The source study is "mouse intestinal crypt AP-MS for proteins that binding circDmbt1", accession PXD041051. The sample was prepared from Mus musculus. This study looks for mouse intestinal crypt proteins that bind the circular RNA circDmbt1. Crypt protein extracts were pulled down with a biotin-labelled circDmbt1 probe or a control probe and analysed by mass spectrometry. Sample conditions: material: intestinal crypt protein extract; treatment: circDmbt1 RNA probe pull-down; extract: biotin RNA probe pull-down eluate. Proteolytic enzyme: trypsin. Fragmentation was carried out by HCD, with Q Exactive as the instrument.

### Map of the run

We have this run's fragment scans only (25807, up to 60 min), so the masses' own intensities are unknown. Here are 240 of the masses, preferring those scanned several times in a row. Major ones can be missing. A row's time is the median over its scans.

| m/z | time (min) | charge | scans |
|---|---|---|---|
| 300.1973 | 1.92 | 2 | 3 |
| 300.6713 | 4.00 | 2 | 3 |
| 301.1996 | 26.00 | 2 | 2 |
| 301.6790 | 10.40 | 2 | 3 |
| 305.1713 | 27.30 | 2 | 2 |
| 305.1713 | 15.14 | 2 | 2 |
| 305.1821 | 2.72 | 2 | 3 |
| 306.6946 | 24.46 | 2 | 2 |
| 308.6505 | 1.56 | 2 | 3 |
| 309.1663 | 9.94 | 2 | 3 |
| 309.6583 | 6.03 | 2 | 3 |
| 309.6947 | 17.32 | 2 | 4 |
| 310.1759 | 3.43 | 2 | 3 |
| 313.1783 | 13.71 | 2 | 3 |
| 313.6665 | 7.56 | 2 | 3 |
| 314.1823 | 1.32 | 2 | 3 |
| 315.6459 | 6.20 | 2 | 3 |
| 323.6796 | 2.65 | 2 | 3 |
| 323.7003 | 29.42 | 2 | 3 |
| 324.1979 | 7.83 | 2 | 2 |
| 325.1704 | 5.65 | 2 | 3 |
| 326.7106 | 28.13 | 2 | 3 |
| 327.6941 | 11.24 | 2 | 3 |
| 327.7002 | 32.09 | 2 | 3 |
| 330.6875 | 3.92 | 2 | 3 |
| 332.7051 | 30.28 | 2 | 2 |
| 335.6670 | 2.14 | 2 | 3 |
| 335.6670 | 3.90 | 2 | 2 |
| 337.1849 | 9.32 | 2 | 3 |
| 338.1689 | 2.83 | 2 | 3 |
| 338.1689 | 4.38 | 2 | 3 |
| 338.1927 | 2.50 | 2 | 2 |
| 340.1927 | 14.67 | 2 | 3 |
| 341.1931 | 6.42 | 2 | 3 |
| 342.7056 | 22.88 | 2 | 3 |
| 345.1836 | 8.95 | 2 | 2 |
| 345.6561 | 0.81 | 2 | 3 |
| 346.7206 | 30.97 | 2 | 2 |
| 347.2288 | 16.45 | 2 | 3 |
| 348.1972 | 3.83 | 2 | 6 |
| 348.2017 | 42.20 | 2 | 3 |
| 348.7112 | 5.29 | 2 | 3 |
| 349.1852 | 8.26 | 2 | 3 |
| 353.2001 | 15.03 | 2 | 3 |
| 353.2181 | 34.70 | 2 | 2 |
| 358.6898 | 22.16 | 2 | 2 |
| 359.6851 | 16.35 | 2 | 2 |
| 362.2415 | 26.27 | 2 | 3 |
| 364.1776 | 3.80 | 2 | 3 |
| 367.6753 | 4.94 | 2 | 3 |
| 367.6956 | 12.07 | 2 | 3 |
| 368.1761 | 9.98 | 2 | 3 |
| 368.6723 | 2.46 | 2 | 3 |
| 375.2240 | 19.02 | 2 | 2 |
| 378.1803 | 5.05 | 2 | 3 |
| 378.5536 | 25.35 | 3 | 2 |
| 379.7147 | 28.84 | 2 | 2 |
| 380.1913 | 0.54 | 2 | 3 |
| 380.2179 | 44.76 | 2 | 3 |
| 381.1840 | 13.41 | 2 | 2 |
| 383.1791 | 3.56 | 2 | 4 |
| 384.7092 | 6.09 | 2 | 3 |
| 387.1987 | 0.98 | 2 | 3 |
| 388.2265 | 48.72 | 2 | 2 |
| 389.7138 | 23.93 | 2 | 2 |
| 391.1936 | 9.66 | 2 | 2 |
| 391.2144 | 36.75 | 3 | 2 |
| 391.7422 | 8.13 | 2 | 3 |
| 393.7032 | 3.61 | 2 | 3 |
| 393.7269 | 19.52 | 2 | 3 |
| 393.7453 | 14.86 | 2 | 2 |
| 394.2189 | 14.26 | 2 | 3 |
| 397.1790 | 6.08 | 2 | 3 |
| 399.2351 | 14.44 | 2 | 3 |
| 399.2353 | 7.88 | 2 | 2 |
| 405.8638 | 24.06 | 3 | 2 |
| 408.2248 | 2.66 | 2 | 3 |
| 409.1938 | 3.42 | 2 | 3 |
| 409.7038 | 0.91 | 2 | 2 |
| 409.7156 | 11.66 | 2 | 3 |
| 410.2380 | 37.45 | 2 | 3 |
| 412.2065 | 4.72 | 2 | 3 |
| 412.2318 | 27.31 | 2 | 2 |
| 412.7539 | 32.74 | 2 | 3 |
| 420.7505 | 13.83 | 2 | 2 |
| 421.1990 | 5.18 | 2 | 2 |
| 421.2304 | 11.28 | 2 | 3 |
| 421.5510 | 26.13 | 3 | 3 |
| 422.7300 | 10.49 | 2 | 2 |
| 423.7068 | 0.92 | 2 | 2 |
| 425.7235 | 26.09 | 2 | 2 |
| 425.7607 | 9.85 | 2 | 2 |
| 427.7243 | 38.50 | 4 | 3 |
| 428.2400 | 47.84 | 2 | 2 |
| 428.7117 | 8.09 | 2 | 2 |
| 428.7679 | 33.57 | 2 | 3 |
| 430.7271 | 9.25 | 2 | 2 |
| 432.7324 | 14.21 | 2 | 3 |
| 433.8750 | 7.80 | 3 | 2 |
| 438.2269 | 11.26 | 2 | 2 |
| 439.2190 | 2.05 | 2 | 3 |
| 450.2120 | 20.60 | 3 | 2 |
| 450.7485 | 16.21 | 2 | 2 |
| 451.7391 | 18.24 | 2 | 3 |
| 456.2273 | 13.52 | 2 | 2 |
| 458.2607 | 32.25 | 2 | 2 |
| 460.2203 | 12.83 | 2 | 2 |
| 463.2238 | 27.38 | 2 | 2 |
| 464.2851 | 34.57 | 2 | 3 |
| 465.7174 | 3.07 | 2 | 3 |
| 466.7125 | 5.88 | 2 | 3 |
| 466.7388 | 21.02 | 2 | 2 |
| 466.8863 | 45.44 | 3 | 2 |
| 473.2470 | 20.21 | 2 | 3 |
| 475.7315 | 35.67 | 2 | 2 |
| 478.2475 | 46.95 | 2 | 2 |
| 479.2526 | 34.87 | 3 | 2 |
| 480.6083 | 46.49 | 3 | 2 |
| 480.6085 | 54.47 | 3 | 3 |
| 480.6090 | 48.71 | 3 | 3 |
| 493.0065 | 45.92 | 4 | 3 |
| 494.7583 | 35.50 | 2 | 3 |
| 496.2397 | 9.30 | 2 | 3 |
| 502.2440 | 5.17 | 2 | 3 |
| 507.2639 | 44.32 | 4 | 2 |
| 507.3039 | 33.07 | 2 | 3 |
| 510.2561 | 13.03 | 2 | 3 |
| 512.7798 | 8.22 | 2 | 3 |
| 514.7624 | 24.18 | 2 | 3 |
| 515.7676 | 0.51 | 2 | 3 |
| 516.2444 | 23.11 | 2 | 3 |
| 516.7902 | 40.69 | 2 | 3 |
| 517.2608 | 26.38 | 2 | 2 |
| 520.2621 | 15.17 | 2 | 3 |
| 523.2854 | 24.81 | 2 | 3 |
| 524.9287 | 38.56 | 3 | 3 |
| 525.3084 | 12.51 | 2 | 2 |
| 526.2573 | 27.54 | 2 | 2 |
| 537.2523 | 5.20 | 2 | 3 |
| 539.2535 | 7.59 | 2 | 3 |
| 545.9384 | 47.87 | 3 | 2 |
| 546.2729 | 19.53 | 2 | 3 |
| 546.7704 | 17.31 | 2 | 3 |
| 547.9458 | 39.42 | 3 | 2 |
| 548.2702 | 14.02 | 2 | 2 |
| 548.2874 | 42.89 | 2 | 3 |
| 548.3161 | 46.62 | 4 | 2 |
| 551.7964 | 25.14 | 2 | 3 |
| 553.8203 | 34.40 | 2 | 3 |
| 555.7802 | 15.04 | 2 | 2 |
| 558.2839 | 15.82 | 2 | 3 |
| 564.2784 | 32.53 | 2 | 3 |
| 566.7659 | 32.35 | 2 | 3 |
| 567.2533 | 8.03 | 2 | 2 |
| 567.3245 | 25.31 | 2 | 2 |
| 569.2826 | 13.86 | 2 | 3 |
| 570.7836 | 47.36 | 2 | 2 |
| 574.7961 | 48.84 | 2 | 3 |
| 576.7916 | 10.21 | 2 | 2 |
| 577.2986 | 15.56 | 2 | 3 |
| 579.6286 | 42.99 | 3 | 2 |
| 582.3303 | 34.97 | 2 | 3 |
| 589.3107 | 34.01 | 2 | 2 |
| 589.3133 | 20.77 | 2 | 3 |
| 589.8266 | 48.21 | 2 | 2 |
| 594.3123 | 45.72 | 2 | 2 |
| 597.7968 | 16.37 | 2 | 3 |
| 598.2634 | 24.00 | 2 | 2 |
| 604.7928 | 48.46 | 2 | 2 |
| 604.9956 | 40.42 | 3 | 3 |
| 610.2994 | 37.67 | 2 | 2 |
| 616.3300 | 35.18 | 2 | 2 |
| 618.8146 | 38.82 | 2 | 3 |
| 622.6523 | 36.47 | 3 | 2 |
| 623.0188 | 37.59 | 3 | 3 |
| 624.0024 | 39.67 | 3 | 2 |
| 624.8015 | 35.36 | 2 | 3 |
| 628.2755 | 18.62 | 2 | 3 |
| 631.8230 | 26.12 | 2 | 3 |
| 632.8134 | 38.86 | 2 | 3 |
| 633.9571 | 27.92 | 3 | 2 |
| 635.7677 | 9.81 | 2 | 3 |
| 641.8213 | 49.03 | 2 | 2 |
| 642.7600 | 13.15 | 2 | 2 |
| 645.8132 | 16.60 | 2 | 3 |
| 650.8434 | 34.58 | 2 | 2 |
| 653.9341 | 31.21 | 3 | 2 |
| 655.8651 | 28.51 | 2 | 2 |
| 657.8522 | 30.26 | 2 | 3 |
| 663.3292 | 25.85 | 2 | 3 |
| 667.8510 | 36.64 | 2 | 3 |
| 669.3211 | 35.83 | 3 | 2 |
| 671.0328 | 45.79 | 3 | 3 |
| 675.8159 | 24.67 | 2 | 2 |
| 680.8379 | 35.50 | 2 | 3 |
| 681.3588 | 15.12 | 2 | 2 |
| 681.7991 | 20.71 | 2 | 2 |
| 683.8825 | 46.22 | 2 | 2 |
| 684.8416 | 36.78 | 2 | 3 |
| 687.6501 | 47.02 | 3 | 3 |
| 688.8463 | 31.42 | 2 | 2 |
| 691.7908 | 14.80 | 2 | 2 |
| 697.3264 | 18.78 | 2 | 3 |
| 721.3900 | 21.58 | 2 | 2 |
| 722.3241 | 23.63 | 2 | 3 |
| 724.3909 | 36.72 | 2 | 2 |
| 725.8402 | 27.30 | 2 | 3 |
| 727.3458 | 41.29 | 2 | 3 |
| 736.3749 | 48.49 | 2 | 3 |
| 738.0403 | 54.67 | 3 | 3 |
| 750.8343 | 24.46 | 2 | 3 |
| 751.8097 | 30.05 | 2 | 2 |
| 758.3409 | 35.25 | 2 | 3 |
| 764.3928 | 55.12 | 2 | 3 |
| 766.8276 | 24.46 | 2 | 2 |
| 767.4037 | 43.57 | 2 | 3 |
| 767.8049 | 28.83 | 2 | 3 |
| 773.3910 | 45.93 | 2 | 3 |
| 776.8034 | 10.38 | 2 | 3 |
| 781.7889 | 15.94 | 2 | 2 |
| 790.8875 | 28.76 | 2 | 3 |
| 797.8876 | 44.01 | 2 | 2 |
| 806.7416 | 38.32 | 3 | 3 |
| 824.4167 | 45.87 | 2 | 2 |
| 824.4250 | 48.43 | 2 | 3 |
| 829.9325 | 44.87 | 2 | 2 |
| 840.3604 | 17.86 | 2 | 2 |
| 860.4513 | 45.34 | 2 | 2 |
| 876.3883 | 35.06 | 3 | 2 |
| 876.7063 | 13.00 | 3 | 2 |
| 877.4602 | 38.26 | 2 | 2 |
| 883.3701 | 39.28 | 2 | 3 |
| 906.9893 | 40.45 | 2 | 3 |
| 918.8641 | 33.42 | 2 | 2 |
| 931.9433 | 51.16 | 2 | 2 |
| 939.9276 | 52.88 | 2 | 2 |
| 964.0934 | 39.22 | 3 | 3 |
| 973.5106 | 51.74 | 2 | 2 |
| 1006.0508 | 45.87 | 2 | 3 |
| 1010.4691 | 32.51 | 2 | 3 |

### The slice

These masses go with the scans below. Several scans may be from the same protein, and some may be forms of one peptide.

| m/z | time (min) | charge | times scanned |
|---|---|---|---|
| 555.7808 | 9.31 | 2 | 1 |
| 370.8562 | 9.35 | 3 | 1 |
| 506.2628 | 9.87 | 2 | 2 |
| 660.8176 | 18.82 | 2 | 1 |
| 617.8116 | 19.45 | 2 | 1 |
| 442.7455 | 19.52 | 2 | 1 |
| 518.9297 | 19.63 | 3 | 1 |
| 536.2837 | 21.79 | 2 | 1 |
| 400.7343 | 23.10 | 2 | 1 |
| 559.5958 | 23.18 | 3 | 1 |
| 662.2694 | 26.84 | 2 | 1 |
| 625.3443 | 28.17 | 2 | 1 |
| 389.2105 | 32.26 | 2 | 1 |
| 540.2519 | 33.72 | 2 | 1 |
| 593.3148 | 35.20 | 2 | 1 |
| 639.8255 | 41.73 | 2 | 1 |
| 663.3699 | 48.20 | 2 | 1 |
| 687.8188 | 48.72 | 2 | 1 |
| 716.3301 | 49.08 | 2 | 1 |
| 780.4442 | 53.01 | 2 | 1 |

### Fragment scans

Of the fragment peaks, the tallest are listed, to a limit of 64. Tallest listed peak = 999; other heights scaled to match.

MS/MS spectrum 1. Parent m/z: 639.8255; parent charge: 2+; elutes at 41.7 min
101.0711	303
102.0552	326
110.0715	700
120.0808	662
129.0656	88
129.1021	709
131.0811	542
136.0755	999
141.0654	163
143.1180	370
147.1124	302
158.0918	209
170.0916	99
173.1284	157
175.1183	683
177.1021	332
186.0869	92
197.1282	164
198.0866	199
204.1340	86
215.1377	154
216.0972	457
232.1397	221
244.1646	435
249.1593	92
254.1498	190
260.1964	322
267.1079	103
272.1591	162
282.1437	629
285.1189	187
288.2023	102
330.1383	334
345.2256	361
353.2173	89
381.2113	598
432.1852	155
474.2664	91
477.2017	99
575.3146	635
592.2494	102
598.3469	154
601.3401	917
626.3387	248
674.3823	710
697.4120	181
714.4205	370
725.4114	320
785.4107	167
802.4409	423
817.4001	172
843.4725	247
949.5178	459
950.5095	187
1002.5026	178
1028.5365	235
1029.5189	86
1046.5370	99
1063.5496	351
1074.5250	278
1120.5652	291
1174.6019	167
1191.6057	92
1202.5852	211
Candidate peptides:
* [+57.0215]-TGNFQVTELGR (85%)
From: U5 small nuclear ribonucleoprotein 200 kDa helicase (Snrnp200, Q6P4T2)
Fragment ions:
  175.1183 y(1)
  232.1397 y(2)
  345.2256 y(3)
  474.2664 y(4)
  575.3146 y(5)
  674.3823 y(6)
  802.4409 y(7)
  949.5178 y(8)
  1063.5496 y(9)
  1120.5652 y(10)
  216.0972 b(2)
  330.1383 b(3)
  477.2017 b(4)
  158.0918 y(1)-17
  785.4107 y(7)-17
  1046.5370 y(9)-17
  198.0866 b(2)-18
  131.0811 a(1)
  101.0711 imm. Q
  102.0552 imm. E
  120.0808 imm. F

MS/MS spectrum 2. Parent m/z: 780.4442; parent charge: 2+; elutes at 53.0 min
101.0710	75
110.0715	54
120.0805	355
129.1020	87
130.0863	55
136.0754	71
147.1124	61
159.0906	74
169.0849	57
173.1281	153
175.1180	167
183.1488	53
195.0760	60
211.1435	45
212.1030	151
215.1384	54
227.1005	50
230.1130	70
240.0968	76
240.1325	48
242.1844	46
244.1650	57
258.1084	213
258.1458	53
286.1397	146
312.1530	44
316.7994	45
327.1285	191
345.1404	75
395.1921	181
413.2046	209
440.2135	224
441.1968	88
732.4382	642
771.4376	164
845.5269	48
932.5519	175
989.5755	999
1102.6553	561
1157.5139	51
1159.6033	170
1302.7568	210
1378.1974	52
Candidate peptides:
* QESILGSIPLLSFR (99%)
From: Pleckstrin homology domain-containing family A member 6 (Plekha6, Q7TQG1)
Fragment ions:
  175.1180 y(1)
  732.4382 y(6)
  845.5269 y(7)
  932.5519 y(8)
  989.5755 y(9)
  1102.6553 y(10)
  1302.7568 y(12)
  258.1084 b(2)
  345.1404 b(3)
  240.0968 b(2)-18
  327.1285 b(3)-18
  440.2135 b(4)-18
  441.1968 b(4)-17
  101.0710 a(1)
  230.1130 a(2)
  771.4376 p-18^2
  183.1488 internal IP-28
  211.1435 internal IP
  240.1325 internal LGS-18
  258.1458 internal LGS
  120.0805 imm. F

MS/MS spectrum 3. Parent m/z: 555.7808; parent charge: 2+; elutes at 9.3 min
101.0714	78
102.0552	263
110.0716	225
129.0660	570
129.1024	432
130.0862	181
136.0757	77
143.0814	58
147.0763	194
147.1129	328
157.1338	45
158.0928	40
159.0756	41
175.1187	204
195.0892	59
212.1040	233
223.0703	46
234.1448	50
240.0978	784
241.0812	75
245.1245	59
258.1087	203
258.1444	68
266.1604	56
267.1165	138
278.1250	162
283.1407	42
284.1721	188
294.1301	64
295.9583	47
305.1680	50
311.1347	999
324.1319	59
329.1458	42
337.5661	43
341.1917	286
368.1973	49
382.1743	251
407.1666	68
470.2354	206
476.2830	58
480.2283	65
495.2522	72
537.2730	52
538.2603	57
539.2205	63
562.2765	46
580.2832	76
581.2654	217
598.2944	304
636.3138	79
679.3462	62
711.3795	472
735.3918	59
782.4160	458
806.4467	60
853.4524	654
Candidate peptides:
* EQAALQEGHK (99%)
From: Large neutral amino acids transporter small subunit 4 (Slc43a2, Q8CGA3)
Fragment ions:
  147.1129 y(1)
  284.1721 y(2)
  341.1917 y(3)
  470.2354 y(4)
  598.2944 y(5)
  711.3795 y(6)
  782.4160 y(7)
  853.4524 y(8)
  258.1087 b(2)
  329.1458 b(3)
  129.1024 y(1)-18
  130.0862 y(1)-17
  266.1604 y(2)-18
  580.2832 y(5)-18
  581.2654 y(5)-17
  240.0978 b(2)-18
  241.0812 b(2)-17
  311.1347 b(3)-18
  382.1743 b(4)-18
  495.2522 b(5)-18
  102.0552 a(1)
  143.0814 internal AA
  195.0892 internal GH
  324.1319 internal EGH
  101.0714 imm. Q
  110.0716 imm. H

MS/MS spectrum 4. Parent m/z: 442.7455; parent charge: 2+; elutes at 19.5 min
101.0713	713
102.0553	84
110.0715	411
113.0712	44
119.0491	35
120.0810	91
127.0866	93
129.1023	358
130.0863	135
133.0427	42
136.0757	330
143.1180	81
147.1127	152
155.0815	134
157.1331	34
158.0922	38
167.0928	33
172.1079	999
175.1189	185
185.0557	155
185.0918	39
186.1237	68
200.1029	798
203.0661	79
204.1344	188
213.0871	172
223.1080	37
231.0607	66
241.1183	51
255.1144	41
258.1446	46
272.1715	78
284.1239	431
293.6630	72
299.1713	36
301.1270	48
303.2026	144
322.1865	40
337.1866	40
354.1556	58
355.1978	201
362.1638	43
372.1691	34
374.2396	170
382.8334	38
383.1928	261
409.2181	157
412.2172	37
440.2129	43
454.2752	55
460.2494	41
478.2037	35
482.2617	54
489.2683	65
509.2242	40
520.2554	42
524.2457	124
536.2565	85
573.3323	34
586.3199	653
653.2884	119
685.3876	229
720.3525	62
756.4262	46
Candidate peptides:
* [+57.0215]-AAVPDAVGK (85%)
From: Sodium/potassium-transporting ATPase subunit alpha-1 (Atp1a1, Q8VDN2) (or a close relative)
Fragment ions:
  147.1127 y(1)
  204.1344 y(2)
  303.2026 y(3)
  374.2396 y(4)
  489.2683 y(5)
  586.3199 y(6)
  293.6630 y(6)^2
  685.3876 y(7)
  756.4262 y(8)
  200.1029 b(2)
  299.1713 b(3)
  129.1023 y(1)-18
  130.0863 y(1)-17
  186.1237 y(2)-18
  101.0713 a(1)
  172.1079 a(2)
  185.0918 internal PD-28
  213.0871 internal PD
  284.1239 internal PDA
  383.1928 internal AVPD
  440.2129 internal PDAVG

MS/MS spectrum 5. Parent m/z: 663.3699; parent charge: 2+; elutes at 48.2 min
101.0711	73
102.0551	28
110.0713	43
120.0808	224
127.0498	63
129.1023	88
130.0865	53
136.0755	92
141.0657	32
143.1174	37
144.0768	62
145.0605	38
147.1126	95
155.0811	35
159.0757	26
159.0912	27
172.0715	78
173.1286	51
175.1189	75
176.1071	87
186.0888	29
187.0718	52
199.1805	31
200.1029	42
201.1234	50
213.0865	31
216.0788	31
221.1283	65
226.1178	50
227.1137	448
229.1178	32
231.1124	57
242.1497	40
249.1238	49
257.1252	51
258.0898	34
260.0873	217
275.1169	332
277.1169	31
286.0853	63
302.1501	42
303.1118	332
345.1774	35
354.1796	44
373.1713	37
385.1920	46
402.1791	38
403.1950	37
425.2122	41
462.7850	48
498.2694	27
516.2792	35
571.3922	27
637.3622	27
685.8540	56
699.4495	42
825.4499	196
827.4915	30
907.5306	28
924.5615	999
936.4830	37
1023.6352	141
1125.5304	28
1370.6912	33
Candidate peptides:
* [+57.0215]-NMVPQQALVIR (85%)
From: Sodium/potassium-transporting ATPase subunit alpha-1 (Atp1a1, Q8VDN2) (or a close relative)
Fragment ions:
  175.1189 y(1)
  571.3922 y(5)
  699.4495 y(6)
  924.5615 y(8)
  462.7850 y(8)^2
  1023.6352 y(9)
  172.0715 b(1)
  303.1118 b(2)
  402.1791 b(3)
  907.5306 y(8)-17
  286.0853 b(2)-17
  144.0768 a(1)
  275.1169 a(2)
  200.1029 internal QA
  226.1178 internal PQ
  257.1252 internal QQ
  354.1796 internal PQQ
  425.2122 internal PQQA
  637.3622 internal PQQALV
  101.0711 imm. Q

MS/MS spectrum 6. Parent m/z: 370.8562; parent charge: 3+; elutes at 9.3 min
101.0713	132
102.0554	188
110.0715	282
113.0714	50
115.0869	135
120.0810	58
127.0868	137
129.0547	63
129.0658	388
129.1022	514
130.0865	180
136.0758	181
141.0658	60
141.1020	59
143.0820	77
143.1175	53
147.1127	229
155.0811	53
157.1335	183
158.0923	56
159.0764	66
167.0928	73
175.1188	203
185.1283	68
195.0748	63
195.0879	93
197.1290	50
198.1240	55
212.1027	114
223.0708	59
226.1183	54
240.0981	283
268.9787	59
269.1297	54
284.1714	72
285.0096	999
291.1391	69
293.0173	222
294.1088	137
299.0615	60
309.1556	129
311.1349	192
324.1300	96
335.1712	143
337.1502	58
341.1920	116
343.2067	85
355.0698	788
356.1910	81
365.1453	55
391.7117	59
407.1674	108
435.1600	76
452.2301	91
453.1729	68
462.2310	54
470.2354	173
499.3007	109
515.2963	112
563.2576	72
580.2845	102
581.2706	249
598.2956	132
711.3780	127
The same neutral mass as scan 3, in a different charge state and at about the same time. Shared peaks include that scan's y(1), y(2), y(3), y(4), y(5) and y(6).
Candidate peptides:
* EQAALQEGHK (99%)
From: Large neutral amino acids transporter small subunit 4 (Slc43a2, Q8CGA3)
Fragment ions:
  147.1127 y(1)
  284.1714 y(2)
  341.1920 y(3)
  470.2354 y(4)
  598.2956 y(5)
  711.3780 y(6)
  356.1910 y(6)^2
  391.7117 y(7)^2
  129.1022 y(1)-18
  130.0865 y(1)-17
  580.2845 y(5)-18
  581.2706 y(5)-17
  291.1391 y(5)-17^2
  240.0981 b(2)-18
  311.1349 b(3)-18
  102.0554 a(1)
  324.1300 internal EGH
  101.0713 imm. Q
  110.0715 imm. H

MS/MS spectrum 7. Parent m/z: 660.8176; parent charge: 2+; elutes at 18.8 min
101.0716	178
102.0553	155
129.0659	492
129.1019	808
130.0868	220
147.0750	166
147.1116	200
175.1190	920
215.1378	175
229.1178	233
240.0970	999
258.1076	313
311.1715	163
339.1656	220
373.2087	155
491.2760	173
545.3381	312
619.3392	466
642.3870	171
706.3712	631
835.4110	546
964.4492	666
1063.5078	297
Candidate peptides:
* EQVEESGAGSSLK (99%)
From: Golgb1 protein (Golgb1, B2RWW2)
Fragment ions:
  147.1116 y(1)
  491.2760 y(5)
  619.3392 y(7)
  706.3712 y(8)
  835.4110 y(9)
  964.4492 y(10)
  1063.5078 y(11)
  258.1076 b(2)
  129.1019 y(1)-18
  130.0868 y(1)-17
  240.0970 b(2)-18
  339.1656 b(3)-18
  102.0553 a(1)
  129.0659 internal GA
  229.1178 internal VE
  101.0716 imm. Q

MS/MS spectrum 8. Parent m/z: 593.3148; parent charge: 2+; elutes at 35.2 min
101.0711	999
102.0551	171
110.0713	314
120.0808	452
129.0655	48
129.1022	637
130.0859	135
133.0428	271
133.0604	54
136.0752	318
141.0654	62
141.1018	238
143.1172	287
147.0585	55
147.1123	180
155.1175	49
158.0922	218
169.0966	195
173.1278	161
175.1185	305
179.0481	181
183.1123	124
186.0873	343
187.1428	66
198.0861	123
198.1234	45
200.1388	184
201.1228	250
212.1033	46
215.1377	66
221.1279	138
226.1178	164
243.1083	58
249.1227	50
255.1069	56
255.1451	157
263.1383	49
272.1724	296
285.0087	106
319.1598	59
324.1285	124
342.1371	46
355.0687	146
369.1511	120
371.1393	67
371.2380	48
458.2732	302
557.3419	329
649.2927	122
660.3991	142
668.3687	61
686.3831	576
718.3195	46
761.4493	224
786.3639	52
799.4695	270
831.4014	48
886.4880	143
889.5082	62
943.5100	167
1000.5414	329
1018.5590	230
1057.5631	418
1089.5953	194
Candidate peptides:
* [+57.0215]-AGGGSIEVSVPR (85%)
From: Far upstream element (FUSE) binding protein 3 (Fubp3, Q3TIX6)
Fragment ions:
  175.1185 y(1)
  272.1724 y(2)
  371.2380 y(3)
  458.2732 y(4)
  557.3419 y(5)
  686.3831 y(6)
  799.4695 y(7)
  886.4880 y(8)
  943.5100 y(9)
  1000.5414 y(10)
  1057.5631 y(11)
  129.0655 b(1)
  186.0873 b(2)
  243.1083 b(3)
  255.1451 y(2)-17
  668.3687 y(6)-18
  369.1511 b(5)-18
  101.0711 a(1)
  158.0922 a(2)
  173.1278 internal SI-28
  183.1123 internal SI-18
  201.1228 internal SI
  102.0551 imm. E

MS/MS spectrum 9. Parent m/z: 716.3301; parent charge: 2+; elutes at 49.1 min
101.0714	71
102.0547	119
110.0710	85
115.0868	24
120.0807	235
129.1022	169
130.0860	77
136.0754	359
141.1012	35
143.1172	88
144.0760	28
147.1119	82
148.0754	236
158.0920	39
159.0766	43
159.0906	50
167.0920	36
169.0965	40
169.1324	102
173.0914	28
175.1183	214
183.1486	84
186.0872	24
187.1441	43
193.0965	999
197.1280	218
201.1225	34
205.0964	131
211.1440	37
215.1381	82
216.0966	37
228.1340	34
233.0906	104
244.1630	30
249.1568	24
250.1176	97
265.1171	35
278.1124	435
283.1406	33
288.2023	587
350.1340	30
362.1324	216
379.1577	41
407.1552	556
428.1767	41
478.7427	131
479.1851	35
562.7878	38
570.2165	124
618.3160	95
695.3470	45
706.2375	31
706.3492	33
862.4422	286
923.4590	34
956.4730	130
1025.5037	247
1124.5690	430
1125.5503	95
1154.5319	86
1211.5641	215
Candidate peptides:
* [+57.0215]-YGEYFPGTGDLR (90%)
From: Histone deacetylase 1 (Hdac1, O09106) (or a close relative)
Fragment ions:
  175.1183 y(1)
  288.2023 y(2)
  618.3160 y(6)
  862.4422 y(8)
  1025.5037 y(9)
  1154.5319 y(10)
  1211.5641 y(11)
  278.1124 b(2)
  407.1552 b(3)
  570.2165 b(4)
  158.0920 y(1)-17
  193.0965 a(1)
  250.1176 a(2)
  379.1577 a(3)
  159.0766 internal GT
  216.0966 internal GTG
  350.1340 internal GEY
  428.1767 internal PGTGD
  102.0547 imm. E
  120.0807 imm. F
  136.0754 imm. Y

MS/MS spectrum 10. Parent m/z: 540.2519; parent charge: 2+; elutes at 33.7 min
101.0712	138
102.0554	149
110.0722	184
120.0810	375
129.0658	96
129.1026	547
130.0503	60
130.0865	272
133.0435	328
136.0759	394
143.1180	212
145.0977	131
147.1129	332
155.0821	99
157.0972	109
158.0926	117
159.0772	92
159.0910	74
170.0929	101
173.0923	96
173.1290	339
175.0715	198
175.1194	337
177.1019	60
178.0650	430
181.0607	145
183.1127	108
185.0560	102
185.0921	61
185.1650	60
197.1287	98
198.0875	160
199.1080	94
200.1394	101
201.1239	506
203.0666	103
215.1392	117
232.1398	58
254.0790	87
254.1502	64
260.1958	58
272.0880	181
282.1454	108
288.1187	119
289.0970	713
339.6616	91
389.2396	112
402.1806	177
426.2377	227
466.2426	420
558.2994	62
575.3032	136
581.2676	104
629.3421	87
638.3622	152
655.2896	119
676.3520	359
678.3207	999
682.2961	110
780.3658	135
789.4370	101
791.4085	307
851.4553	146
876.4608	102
Candidate peptides:
* C[+57.0215]QLPDGSFR (75%)
From: U5 small nuclear ribonucleoprotein 200 kDa helicase (Snrnp200, Q6P4T2), if the peptide is right
Fragment ions:
  175.1194 y(1)
  466.2426 y(4)
  581.2676 y(5)
  678.3207 y(6)
  339.6616 y(6)^2
  791.4085 y(7)
  289.0970 b(2)
  402.1806 b(3)
  158.0926 y(1)-17
  133.0435 a(1)
  101.0712 imm. Q
  120.0810 imm. F

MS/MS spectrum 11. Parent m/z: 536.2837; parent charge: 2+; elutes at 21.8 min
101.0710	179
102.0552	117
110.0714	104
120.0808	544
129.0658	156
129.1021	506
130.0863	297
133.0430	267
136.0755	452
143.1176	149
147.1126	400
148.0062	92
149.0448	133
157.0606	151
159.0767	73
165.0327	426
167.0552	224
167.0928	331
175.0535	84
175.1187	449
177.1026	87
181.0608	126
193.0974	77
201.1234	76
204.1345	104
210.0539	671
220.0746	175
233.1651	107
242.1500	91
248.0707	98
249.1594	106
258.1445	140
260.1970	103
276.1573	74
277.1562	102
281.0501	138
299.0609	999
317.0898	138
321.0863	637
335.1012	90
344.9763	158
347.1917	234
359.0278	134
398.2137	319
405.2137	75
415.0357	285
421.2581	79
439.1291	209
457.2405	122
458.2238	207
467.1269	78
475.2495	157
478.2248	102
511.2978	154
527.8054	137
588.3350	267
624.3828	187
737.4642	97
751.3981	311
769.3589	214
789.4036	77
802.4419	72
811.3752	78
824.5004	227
Candidate peptides:
* C[+57.0215]SSILLH[+57.0215]GK (90%)
From: Sodium/potassium-transporting ATPase subunit alpha-1 (Atp1a1, Q8VDN2)
Fragment ions:
  147.1126 y(1)
  204.1345 y(2)
  398.2137 y(3)
  511.2978 y(4)
  624.3828 y(5)
  737.4642 y(6)
  824.5004 y(7)
  248.0707 b(2)
  335.1012 b(3)
  129.1021 y(1)-18
  130.0863 y(1)-17
  317.0898 b(3)-18
  133.0430 a(1)
  220.0746 a(2)
  421.2581 internal LLH[+57.0215]
  110.0714 imm. H

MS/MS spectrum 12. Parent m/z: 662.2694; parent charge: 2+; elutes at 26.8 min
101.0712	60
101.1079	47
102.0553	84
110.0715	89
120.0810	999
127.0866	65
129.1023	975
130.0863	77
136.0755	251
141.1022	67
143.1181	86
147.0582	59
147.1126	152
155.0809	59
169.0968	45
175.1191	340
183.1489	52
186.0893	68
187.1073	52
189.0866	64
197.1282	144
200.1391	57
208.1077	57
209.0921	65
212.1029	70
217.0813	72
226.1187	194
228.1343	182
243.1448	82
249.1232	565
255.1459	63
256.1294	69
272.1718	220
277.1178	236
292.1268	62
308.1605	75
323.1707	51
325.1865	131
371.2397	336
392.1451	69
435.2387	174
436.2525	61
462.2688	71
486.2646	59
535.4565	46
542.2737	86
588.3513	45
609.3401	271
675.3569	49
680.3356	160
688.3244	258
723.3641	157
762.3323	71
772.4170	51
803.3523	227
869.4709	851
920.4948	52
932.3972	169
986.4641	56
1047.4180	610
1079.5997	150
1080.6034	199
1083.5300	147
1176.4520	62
Candidate peptides:
* FEDEDSDDVPR (99%)
From: RNA-binding protein 25 (Rbm25, B2RY56)
Fragment ions:
  175.1191 y(1)
  272.1718 y(2)
  371.2397 y(3)
  486.2646 y(4)
  688.3244 y(6)
  803.3523 y(7)
  932.3972 y(8)
  1047.4180 y(9)
  277.1178 b(2)
  392.1451 b(3)
  255.1459 y(2)-17
  249.1232 a(2)
  102.0553 imm. E
  120.0810 imm. F

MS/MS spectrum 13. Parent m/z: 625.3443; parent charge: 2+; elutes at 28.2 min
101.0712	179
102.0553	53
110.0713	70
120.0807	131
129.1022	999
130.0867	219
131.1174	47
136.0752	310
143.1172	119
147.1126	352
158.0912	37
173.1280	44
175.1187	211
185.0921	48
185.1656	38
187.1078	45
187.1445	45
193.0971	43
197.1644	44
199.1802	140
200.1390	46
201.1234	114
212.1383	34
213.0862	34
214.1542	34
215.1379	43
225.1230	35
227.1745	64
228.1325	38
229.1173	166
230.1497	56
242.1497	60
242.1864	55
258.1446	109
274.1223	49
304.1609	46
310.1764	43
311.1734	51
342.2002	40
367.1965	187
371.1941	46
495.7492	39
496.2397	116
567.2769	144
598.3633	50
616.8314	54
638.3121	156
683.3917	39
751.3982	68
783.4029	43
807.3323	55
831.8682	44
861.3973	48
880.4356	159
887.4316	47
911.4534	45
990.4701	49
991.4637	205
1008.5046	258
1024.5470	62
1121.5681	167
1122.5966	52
Candidate peptides:
* KLQELAAEGYK (99%)
From: Bifunctional polynucleotide phosphatase/kinase (Pnkp, Q9JLV6)
Fragment ions:
  147.1126 y(1)
  310.1764 y(2)
  367.1965 y(3)
  496.2397 y(4)
  567.2769 y(5)
  638.3121 y(6)
  751.3982 y(7)
  880.4356 y(8)
  1008.5046 y(9)
  242.1864 b(2)
  129.1022 y(1)-18
  130.0867 y(1)-17
  991.4637 y(9)-17
  495.7492 y(9)-18^2
  616.8314 p-17^2
  214.1542 internal LQ-28
  242.1497 internal LQ
  371.1941 internal LQE
  101.0712 imm. Q
  102.0553 imm. E
  136.0752 imm. Y

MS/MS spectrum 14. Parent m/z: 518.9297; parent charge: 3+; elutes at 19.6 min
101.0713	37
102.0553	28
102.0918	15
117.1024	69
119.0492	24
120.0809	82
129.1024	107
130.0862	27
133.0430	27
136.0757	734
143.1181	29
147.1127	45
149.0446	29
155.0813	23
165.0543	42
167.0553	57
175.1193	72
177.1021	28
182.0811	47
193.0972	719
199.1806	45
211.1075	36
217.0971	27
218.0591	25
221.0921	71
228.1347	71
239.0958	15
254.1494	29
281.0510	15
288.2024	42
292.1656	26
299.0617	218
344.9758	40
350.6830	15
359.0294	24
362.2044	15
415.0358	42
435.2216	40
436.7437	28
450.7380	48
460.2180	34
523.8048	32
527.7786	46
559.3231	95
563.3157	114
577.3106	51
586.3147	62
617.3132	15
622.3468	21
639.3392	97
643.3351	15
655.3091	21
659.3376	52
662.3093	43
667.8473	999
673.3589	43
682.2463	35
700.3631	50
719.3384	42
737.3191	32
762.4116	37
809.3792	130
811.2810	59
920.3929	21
Candidate peptides:
* NYYTIVTEAPLDR (40%)
* TPSPGEQQQVQEVK (10%)
Different peptides fit this precursor.
From: MKIAA1400 protein (Pcdh10, Q80TE2), if the peptide is right
Fragment ions (first sequence):
  175.1193 y(1)
  700.3631 y(6)
  350.6830 y(6)^2
  450.7380 y(8)^2
  639.3392 y(11)^2
  655.3091 b(5)
  102.0553 imm. E
  136.0757 imm. Y

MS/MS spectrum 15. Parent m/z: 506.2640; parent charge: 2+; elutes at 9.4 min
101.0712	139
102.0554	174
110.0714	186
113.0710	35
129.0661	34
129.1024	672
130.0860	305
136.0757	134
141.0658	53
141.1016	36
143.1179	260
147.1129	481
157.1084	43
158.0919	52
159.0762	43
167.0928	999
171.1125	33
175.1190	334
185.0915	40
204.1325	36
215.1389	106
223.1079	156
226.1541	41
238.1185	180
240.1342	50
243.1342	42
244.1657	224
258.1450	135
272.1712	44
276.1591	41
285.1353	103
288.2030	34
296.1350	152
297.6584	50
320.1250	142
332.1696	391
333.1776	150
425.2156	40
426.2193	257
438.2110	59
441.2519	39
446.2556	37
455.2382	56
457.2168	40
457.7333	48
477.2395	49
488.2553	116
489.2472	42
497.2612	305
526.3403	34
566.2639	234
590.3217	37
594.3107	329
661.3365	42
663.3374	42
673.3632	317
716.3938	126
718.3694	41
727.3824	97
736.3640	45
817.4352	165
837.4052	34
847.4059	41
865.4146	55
Candidate peptides:
* H[+57.0215]TAAQLGEK (80%)
* [+57.0215]-HTAAQLGEK (10%)
Same sequence; the site is what is uncertain.
From: Solute carrier family 12 member 2 (Slc12a2, P55012)
Fragment ions (first sequence):
  147.1129 y(1)
  276.1591 y(2)
  333.1776 y(3)
  446.2556 y(4)
  716.3938 y(7)
  817.4352 y(8)
  296.1350 b(2)
  438.2110 b(4)
  566.2639 b(5)
  736.3640 b(7)
  865.4146 b(8)
  129.1024 y(1)-18
  130.0860 y(1)-17
  258.1450 y(2)-18
  661.3365 b(6)-18
  718.3694 b(7)-18
  847.4059 b(8)-18
  167.0928 a(1)
  497.2612 p-18^2
  143.1179 internal LG-28
  171.1125 internal LG
  101.0712 imm. Q
  102.0554 imm. E
  110.0714 imm. H

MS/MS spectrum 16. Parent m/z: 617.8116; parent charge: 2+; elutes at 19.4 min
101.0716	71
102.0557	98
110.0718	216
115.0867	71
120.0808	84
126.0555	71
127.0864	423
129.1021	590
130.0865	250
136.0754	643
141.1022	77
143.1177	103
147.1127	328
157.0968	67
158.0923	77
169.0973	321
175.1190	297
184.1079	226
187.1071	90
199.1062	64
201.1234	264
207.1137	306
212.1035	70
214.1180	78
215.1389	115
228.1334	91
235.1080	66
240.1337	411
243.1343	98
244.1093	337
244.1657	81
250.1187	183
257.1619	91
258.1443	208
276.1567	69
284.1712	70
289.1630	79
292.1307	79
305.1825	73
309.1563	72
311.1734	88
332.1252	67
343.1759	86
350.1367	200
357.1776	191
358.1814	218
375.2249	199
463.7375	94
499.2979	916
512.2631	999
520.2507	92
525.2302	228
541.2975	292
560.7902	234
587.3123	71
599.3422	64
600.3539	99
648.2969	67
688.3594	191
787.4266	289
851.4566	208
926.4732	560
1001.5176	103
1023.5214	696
Candidate peptides:
* NPPPNTDPNLR (85%)
From: Far upstream element (FUSE) binding protein 3 (Fubp3, Q3TIX6)
Fragment ions:
  175.1190 y(1)
  499.2979 y(4)
  926.4732 y(8)
  463.7375 y(8)^2
  1023.5214 y(9)
  512.2631 y(9)^2
  560.7902 y(10)^2
  212.1035 b(2)
  309.1563 b(3)
  520.2507 b(5)
  158.0923 y(1)-17
  292.1307 b(3)-17
  184.1079 a(2)
  525.2302 internal PPNTD

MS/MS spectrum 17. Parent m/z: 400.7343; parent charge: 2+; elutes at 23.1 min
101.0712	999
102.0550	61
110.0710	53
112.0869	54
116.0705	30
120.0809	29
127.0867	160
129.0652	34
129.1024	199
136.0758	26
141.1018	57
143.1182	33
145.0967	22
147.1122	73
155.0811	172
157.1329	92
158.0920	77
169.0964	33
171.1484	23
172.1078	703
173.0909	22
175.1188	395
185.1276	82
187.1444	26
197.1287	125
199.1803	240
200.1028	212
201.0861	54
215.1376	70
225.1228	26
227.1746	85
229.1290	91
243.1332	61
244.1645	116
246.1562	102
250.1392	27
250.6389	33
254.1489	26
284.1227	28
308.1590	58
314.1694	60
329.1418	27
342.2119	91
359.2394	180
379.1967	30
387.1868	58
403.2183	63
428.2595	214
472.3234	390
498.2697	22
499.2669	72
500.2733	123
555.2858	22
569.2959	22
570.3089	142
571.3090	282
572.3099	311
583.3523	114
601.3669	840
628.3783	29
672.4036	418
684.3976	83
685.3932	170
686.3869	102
Candidate peptides:
* [+57.0215]-AAEILAR (75%)
* AQEILAR (5%)
Different peptides fit this precursor.
From: Sodium/potassium-transporting ATPase subunit alpha-1 (Atp1a1, Q8VDN2) (or a close relative), if the peptide is right
Fragment ions (first sequence):
  175.1188 y(1)
  246.1562 y(2)
  359.2394 y(3)
  472.3234 y(4)
  601.3669 y(5)
  672.4036 y(6)
  129.0652 b(1)
  200.1028 b(2)
  329.1418 b(3)
  158.0920 y(1)-17
  229.1290 y(2)-17
  342.2119 y(3)-17
  583.3523 y(5)-18
  101.0712 a(1)
  172.1078 a(2)
  157.1329 internal LA-28
  173.0909 internal AE-28
  185.1276 internal LA
  199.1803 internal IL-28
  201.0861 internal AE
  215.1376 internal EI-28
  225.1228 internal EI-18
  227.1746 internal IL
  243.1332 internal EI
  314.1694 internal AEI
  102.0550 imm. E
  112.0869 imm. R-17

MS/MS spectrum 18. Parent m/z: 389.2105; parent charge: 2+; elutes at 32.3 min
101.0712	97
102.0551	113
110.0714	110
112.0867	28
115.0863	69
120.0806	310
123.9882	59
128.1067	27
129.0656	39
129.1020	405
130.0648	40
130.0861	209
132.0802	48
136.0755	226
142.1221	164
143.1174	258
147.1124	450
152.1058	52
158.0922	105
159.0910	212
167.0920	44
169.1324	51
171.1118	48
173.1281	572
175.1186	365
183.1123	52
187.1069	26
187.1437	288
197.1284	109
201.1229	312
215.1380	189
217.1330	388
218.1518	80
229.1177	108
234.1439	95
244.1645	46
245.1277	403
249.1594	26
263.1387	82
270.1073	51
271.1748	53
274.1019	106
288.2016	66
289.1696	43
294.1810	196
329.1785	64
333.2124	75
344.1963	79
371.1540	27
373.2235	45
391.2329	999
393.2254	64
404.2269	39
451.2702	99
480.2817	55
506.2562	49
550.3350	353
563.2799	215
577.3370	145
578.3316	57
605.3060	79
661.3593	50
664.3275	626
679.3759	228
Candidate peptides:
* ITGDPFK (95%)
From: Far upstream element (FUSE) binding protein 3 (Fubp3, Q3TIX6)
Fragment ions:
  147.1124 y(1)
  294.1810 y(2)
  391.2329 y(3)
  506.2562 y(4)
  563.2799 y(5)
  664.3275 y(6)
  215.1380 b(2)
  129.1020 y(1)-18
  130.0861 y(1)-17
  373.2235 y(3)-18
  197.1284 b(2)-18
  187.1437 a(2)
  244.1645 a(3)
  270.1073 internal GDP
  274.1019 internal TGD
  371.1540 internal TGDP
  120.0806 imm. F

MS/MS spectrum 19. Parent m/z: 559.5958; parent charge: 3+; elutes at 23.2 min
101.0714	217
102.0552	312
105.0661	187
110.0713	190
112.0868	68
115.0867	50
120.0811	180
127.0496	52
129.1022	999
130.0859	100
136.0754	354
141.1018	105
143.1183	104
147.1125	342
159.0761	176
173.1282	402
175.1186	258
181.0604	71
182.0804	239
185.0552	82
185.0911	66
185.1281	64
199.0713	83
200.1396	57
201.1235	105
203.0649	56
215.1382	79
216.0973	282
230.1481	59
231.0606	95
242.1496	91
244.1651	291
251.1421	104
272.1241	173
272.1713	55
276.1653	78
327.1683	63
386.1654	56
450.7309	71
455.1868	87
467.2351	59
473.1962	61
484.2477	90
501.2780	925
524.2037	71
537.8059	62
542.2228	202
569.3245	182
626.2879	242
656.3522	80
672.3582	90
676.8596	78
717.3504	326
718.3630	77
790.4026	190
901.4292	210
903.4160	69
Candidate peptides:
* [+57.0215]-VDNSSLTGESEPQTR (70%)
From: Sodium/potassium-transporting ATPase subunit alpha-1 (Atp1a1, Q8VDN2) (or a close relative), if the peptide is right
Fragment ions:
  175.1186 y(1)
  276.1653 y(2)
  501.2780 y(4)
  251.1421 y(4)^2
  717.3504 y(6)
  903.4160 y(8)
  272.1241 b(2)
  386.1654 b(3)
  473.1962 b(4)
  484.2477 y(4)-17
  455.1868 b(4)-18
  542.2228 b(5)-18
  129.1022 a(1)
  327.1683 internal PQT
  101.0714 imm. Q
  102.0552 imm. E
  112.0868 imm. R-17

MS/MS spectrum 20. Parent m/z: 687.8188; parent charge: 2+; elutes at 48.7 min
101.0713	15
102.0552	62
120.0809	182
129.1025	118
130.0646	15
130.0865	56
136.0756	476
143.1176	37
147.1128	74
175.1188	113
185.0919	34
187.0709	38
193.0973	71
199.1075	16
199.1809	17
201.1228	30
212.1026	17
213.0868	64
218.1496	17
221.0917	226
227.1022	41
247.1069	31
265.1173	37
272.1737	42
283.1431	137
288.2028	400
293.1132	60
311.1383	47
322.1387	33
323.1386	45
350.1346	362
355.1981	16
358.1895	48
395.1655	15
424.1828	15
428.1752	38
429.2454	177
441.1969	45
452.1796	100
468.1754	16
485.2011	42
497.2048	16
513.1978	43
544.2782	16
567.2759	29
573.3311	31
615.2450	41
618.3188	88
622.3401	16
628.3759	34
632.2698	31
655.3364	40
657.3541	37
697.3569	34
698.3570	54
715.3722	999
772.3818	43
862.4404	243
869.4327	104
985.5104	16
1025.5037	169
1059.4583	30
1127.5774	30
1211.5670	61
Relative to scan 9, this peptide measures about 57.02 Da lighter. Shared peaks include scan 9's y(1), y(2), y(6), y(8), y(9) and y(11). Moved by the same mass: scan 9's b(2) to 221.0917, b(3) to 350.1346, b(4) to 513.1978.
Candidate peptides:
* YGEYFPGTGDLR (99%)
From: Histone deacetylase 1 (Hdac1, O09106) (or a close relative)
Fragment ions:
  175.1188 y(1)
  288.2028 y(2)
  618.3188 y(6)
  715.3722 y(7)
  358.1895 y(7)^2
  862.4404 y(8)
  1025.5037 y(9)
  1211.5670 y(11)
  221.0917 b(2)
  350.1346 b(3)
  513.1978 b(4)
  697.3569 y(7)-18
  193.0973 a(2)
  322.1387 a(3)
  485.2011 a(4)
  187.0709 internal GE
  265.1173 internal EY-28
  283.1431 internal YF-28
  293.1132 internal EY
  311.1383 internal YF
  428.1752 internal PGTGD
  497.2048 internal GEYF
  102.0552 imm. E
  120.0809 imm. F
  136.0756 imm. Y

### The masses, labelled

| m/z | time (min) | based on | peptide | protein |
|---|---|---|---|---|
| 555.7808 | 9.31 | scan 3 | EQAALQEGHK | Slc43a2 |
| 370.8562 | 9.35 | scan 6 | EQAALQEGHK | Slc43a2 |
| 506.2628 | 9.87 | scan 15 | H[+57.0215]TAAQLGEK (site uncertain) | Slc12a2 |
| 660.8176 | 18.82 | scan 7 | EQVEESGAGSSLK | Golgb1 |
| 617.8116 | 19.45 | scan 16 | NPPPNTDPNLR | Fubp3 |
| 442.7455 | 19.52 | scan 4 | [+57.0215]-AAVPDAVGK | Atp1a1 (or a close relative) |
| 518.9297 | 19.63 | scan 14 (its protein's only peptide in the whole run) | NYYTIVTEAPLDR (only a guess) | Pcdh10, if the peptide is right (rests on one peptide) |
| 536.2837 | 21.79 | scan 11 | C[+57.0215]SSILLH[+57.0215]GK | Atp1a1 |
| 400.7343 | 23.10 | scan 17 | [+57.0215]-AAEILAR (uncertain) | Atp1a1 (or a close relative), if the peptide is right |
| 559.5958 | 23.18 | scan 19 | [+57.0215]-VDNSSLTGESEPQTR (uncertain) | Atp1a1 (or a close relative), if the peptide is right |
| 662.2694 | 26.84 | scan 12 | FEDEDSDDVPR | Rbm25 |
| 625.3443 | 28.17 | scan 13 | KLQELAAEGYK | Pnkp |
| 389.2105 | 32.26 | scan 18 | ITGDPFK | Fubp3 |
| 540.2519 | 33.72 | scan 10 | C[+57.0215]QLPDGSFR (uncertain) | Snrnp200, if the peptide is right |
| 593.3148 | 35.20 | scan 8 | [+57.0215]-AGGGSIEVSVPR | Fubp3 |
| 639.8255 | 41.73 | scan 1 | [+57.0215]-TGNFQVTELGR | Snrnp200 |
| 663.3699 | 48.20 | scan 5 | [+57.0215]-NMVPQQALVIR | Atp1a1 (or a close relative) |
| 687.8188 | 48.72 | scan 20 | YGEYFPGTGDLR | Hdac1 (or a close relative) |
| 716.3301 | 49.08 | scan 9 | [+57.0215]-YGEYFPGTGDLR | Hdac1 (or a close relative) |
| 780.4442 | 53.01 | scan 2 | QESILGSIPLLSFR | Plekha6 |

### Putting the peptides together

- Scans 4, 5 and 11: 3 peptides of Sodium/potassium-transporting ATPase subunit alpha-1 (Atp1a1, Q8VDN2). These scans cover residues 163-173, 518-526 and 597-605 of its 1023 residues. 2 of the peptides could also come from a close relative. Scans 17 and 19 may belong here too.
- Scans 8, 16 and 18: 3 peptides of Far upstream element (FUSE) binding protein 3 (Fubp3, Q3TIX6). These scans cover residues 214-220, 251-262 and 393-403 of its 575 residues.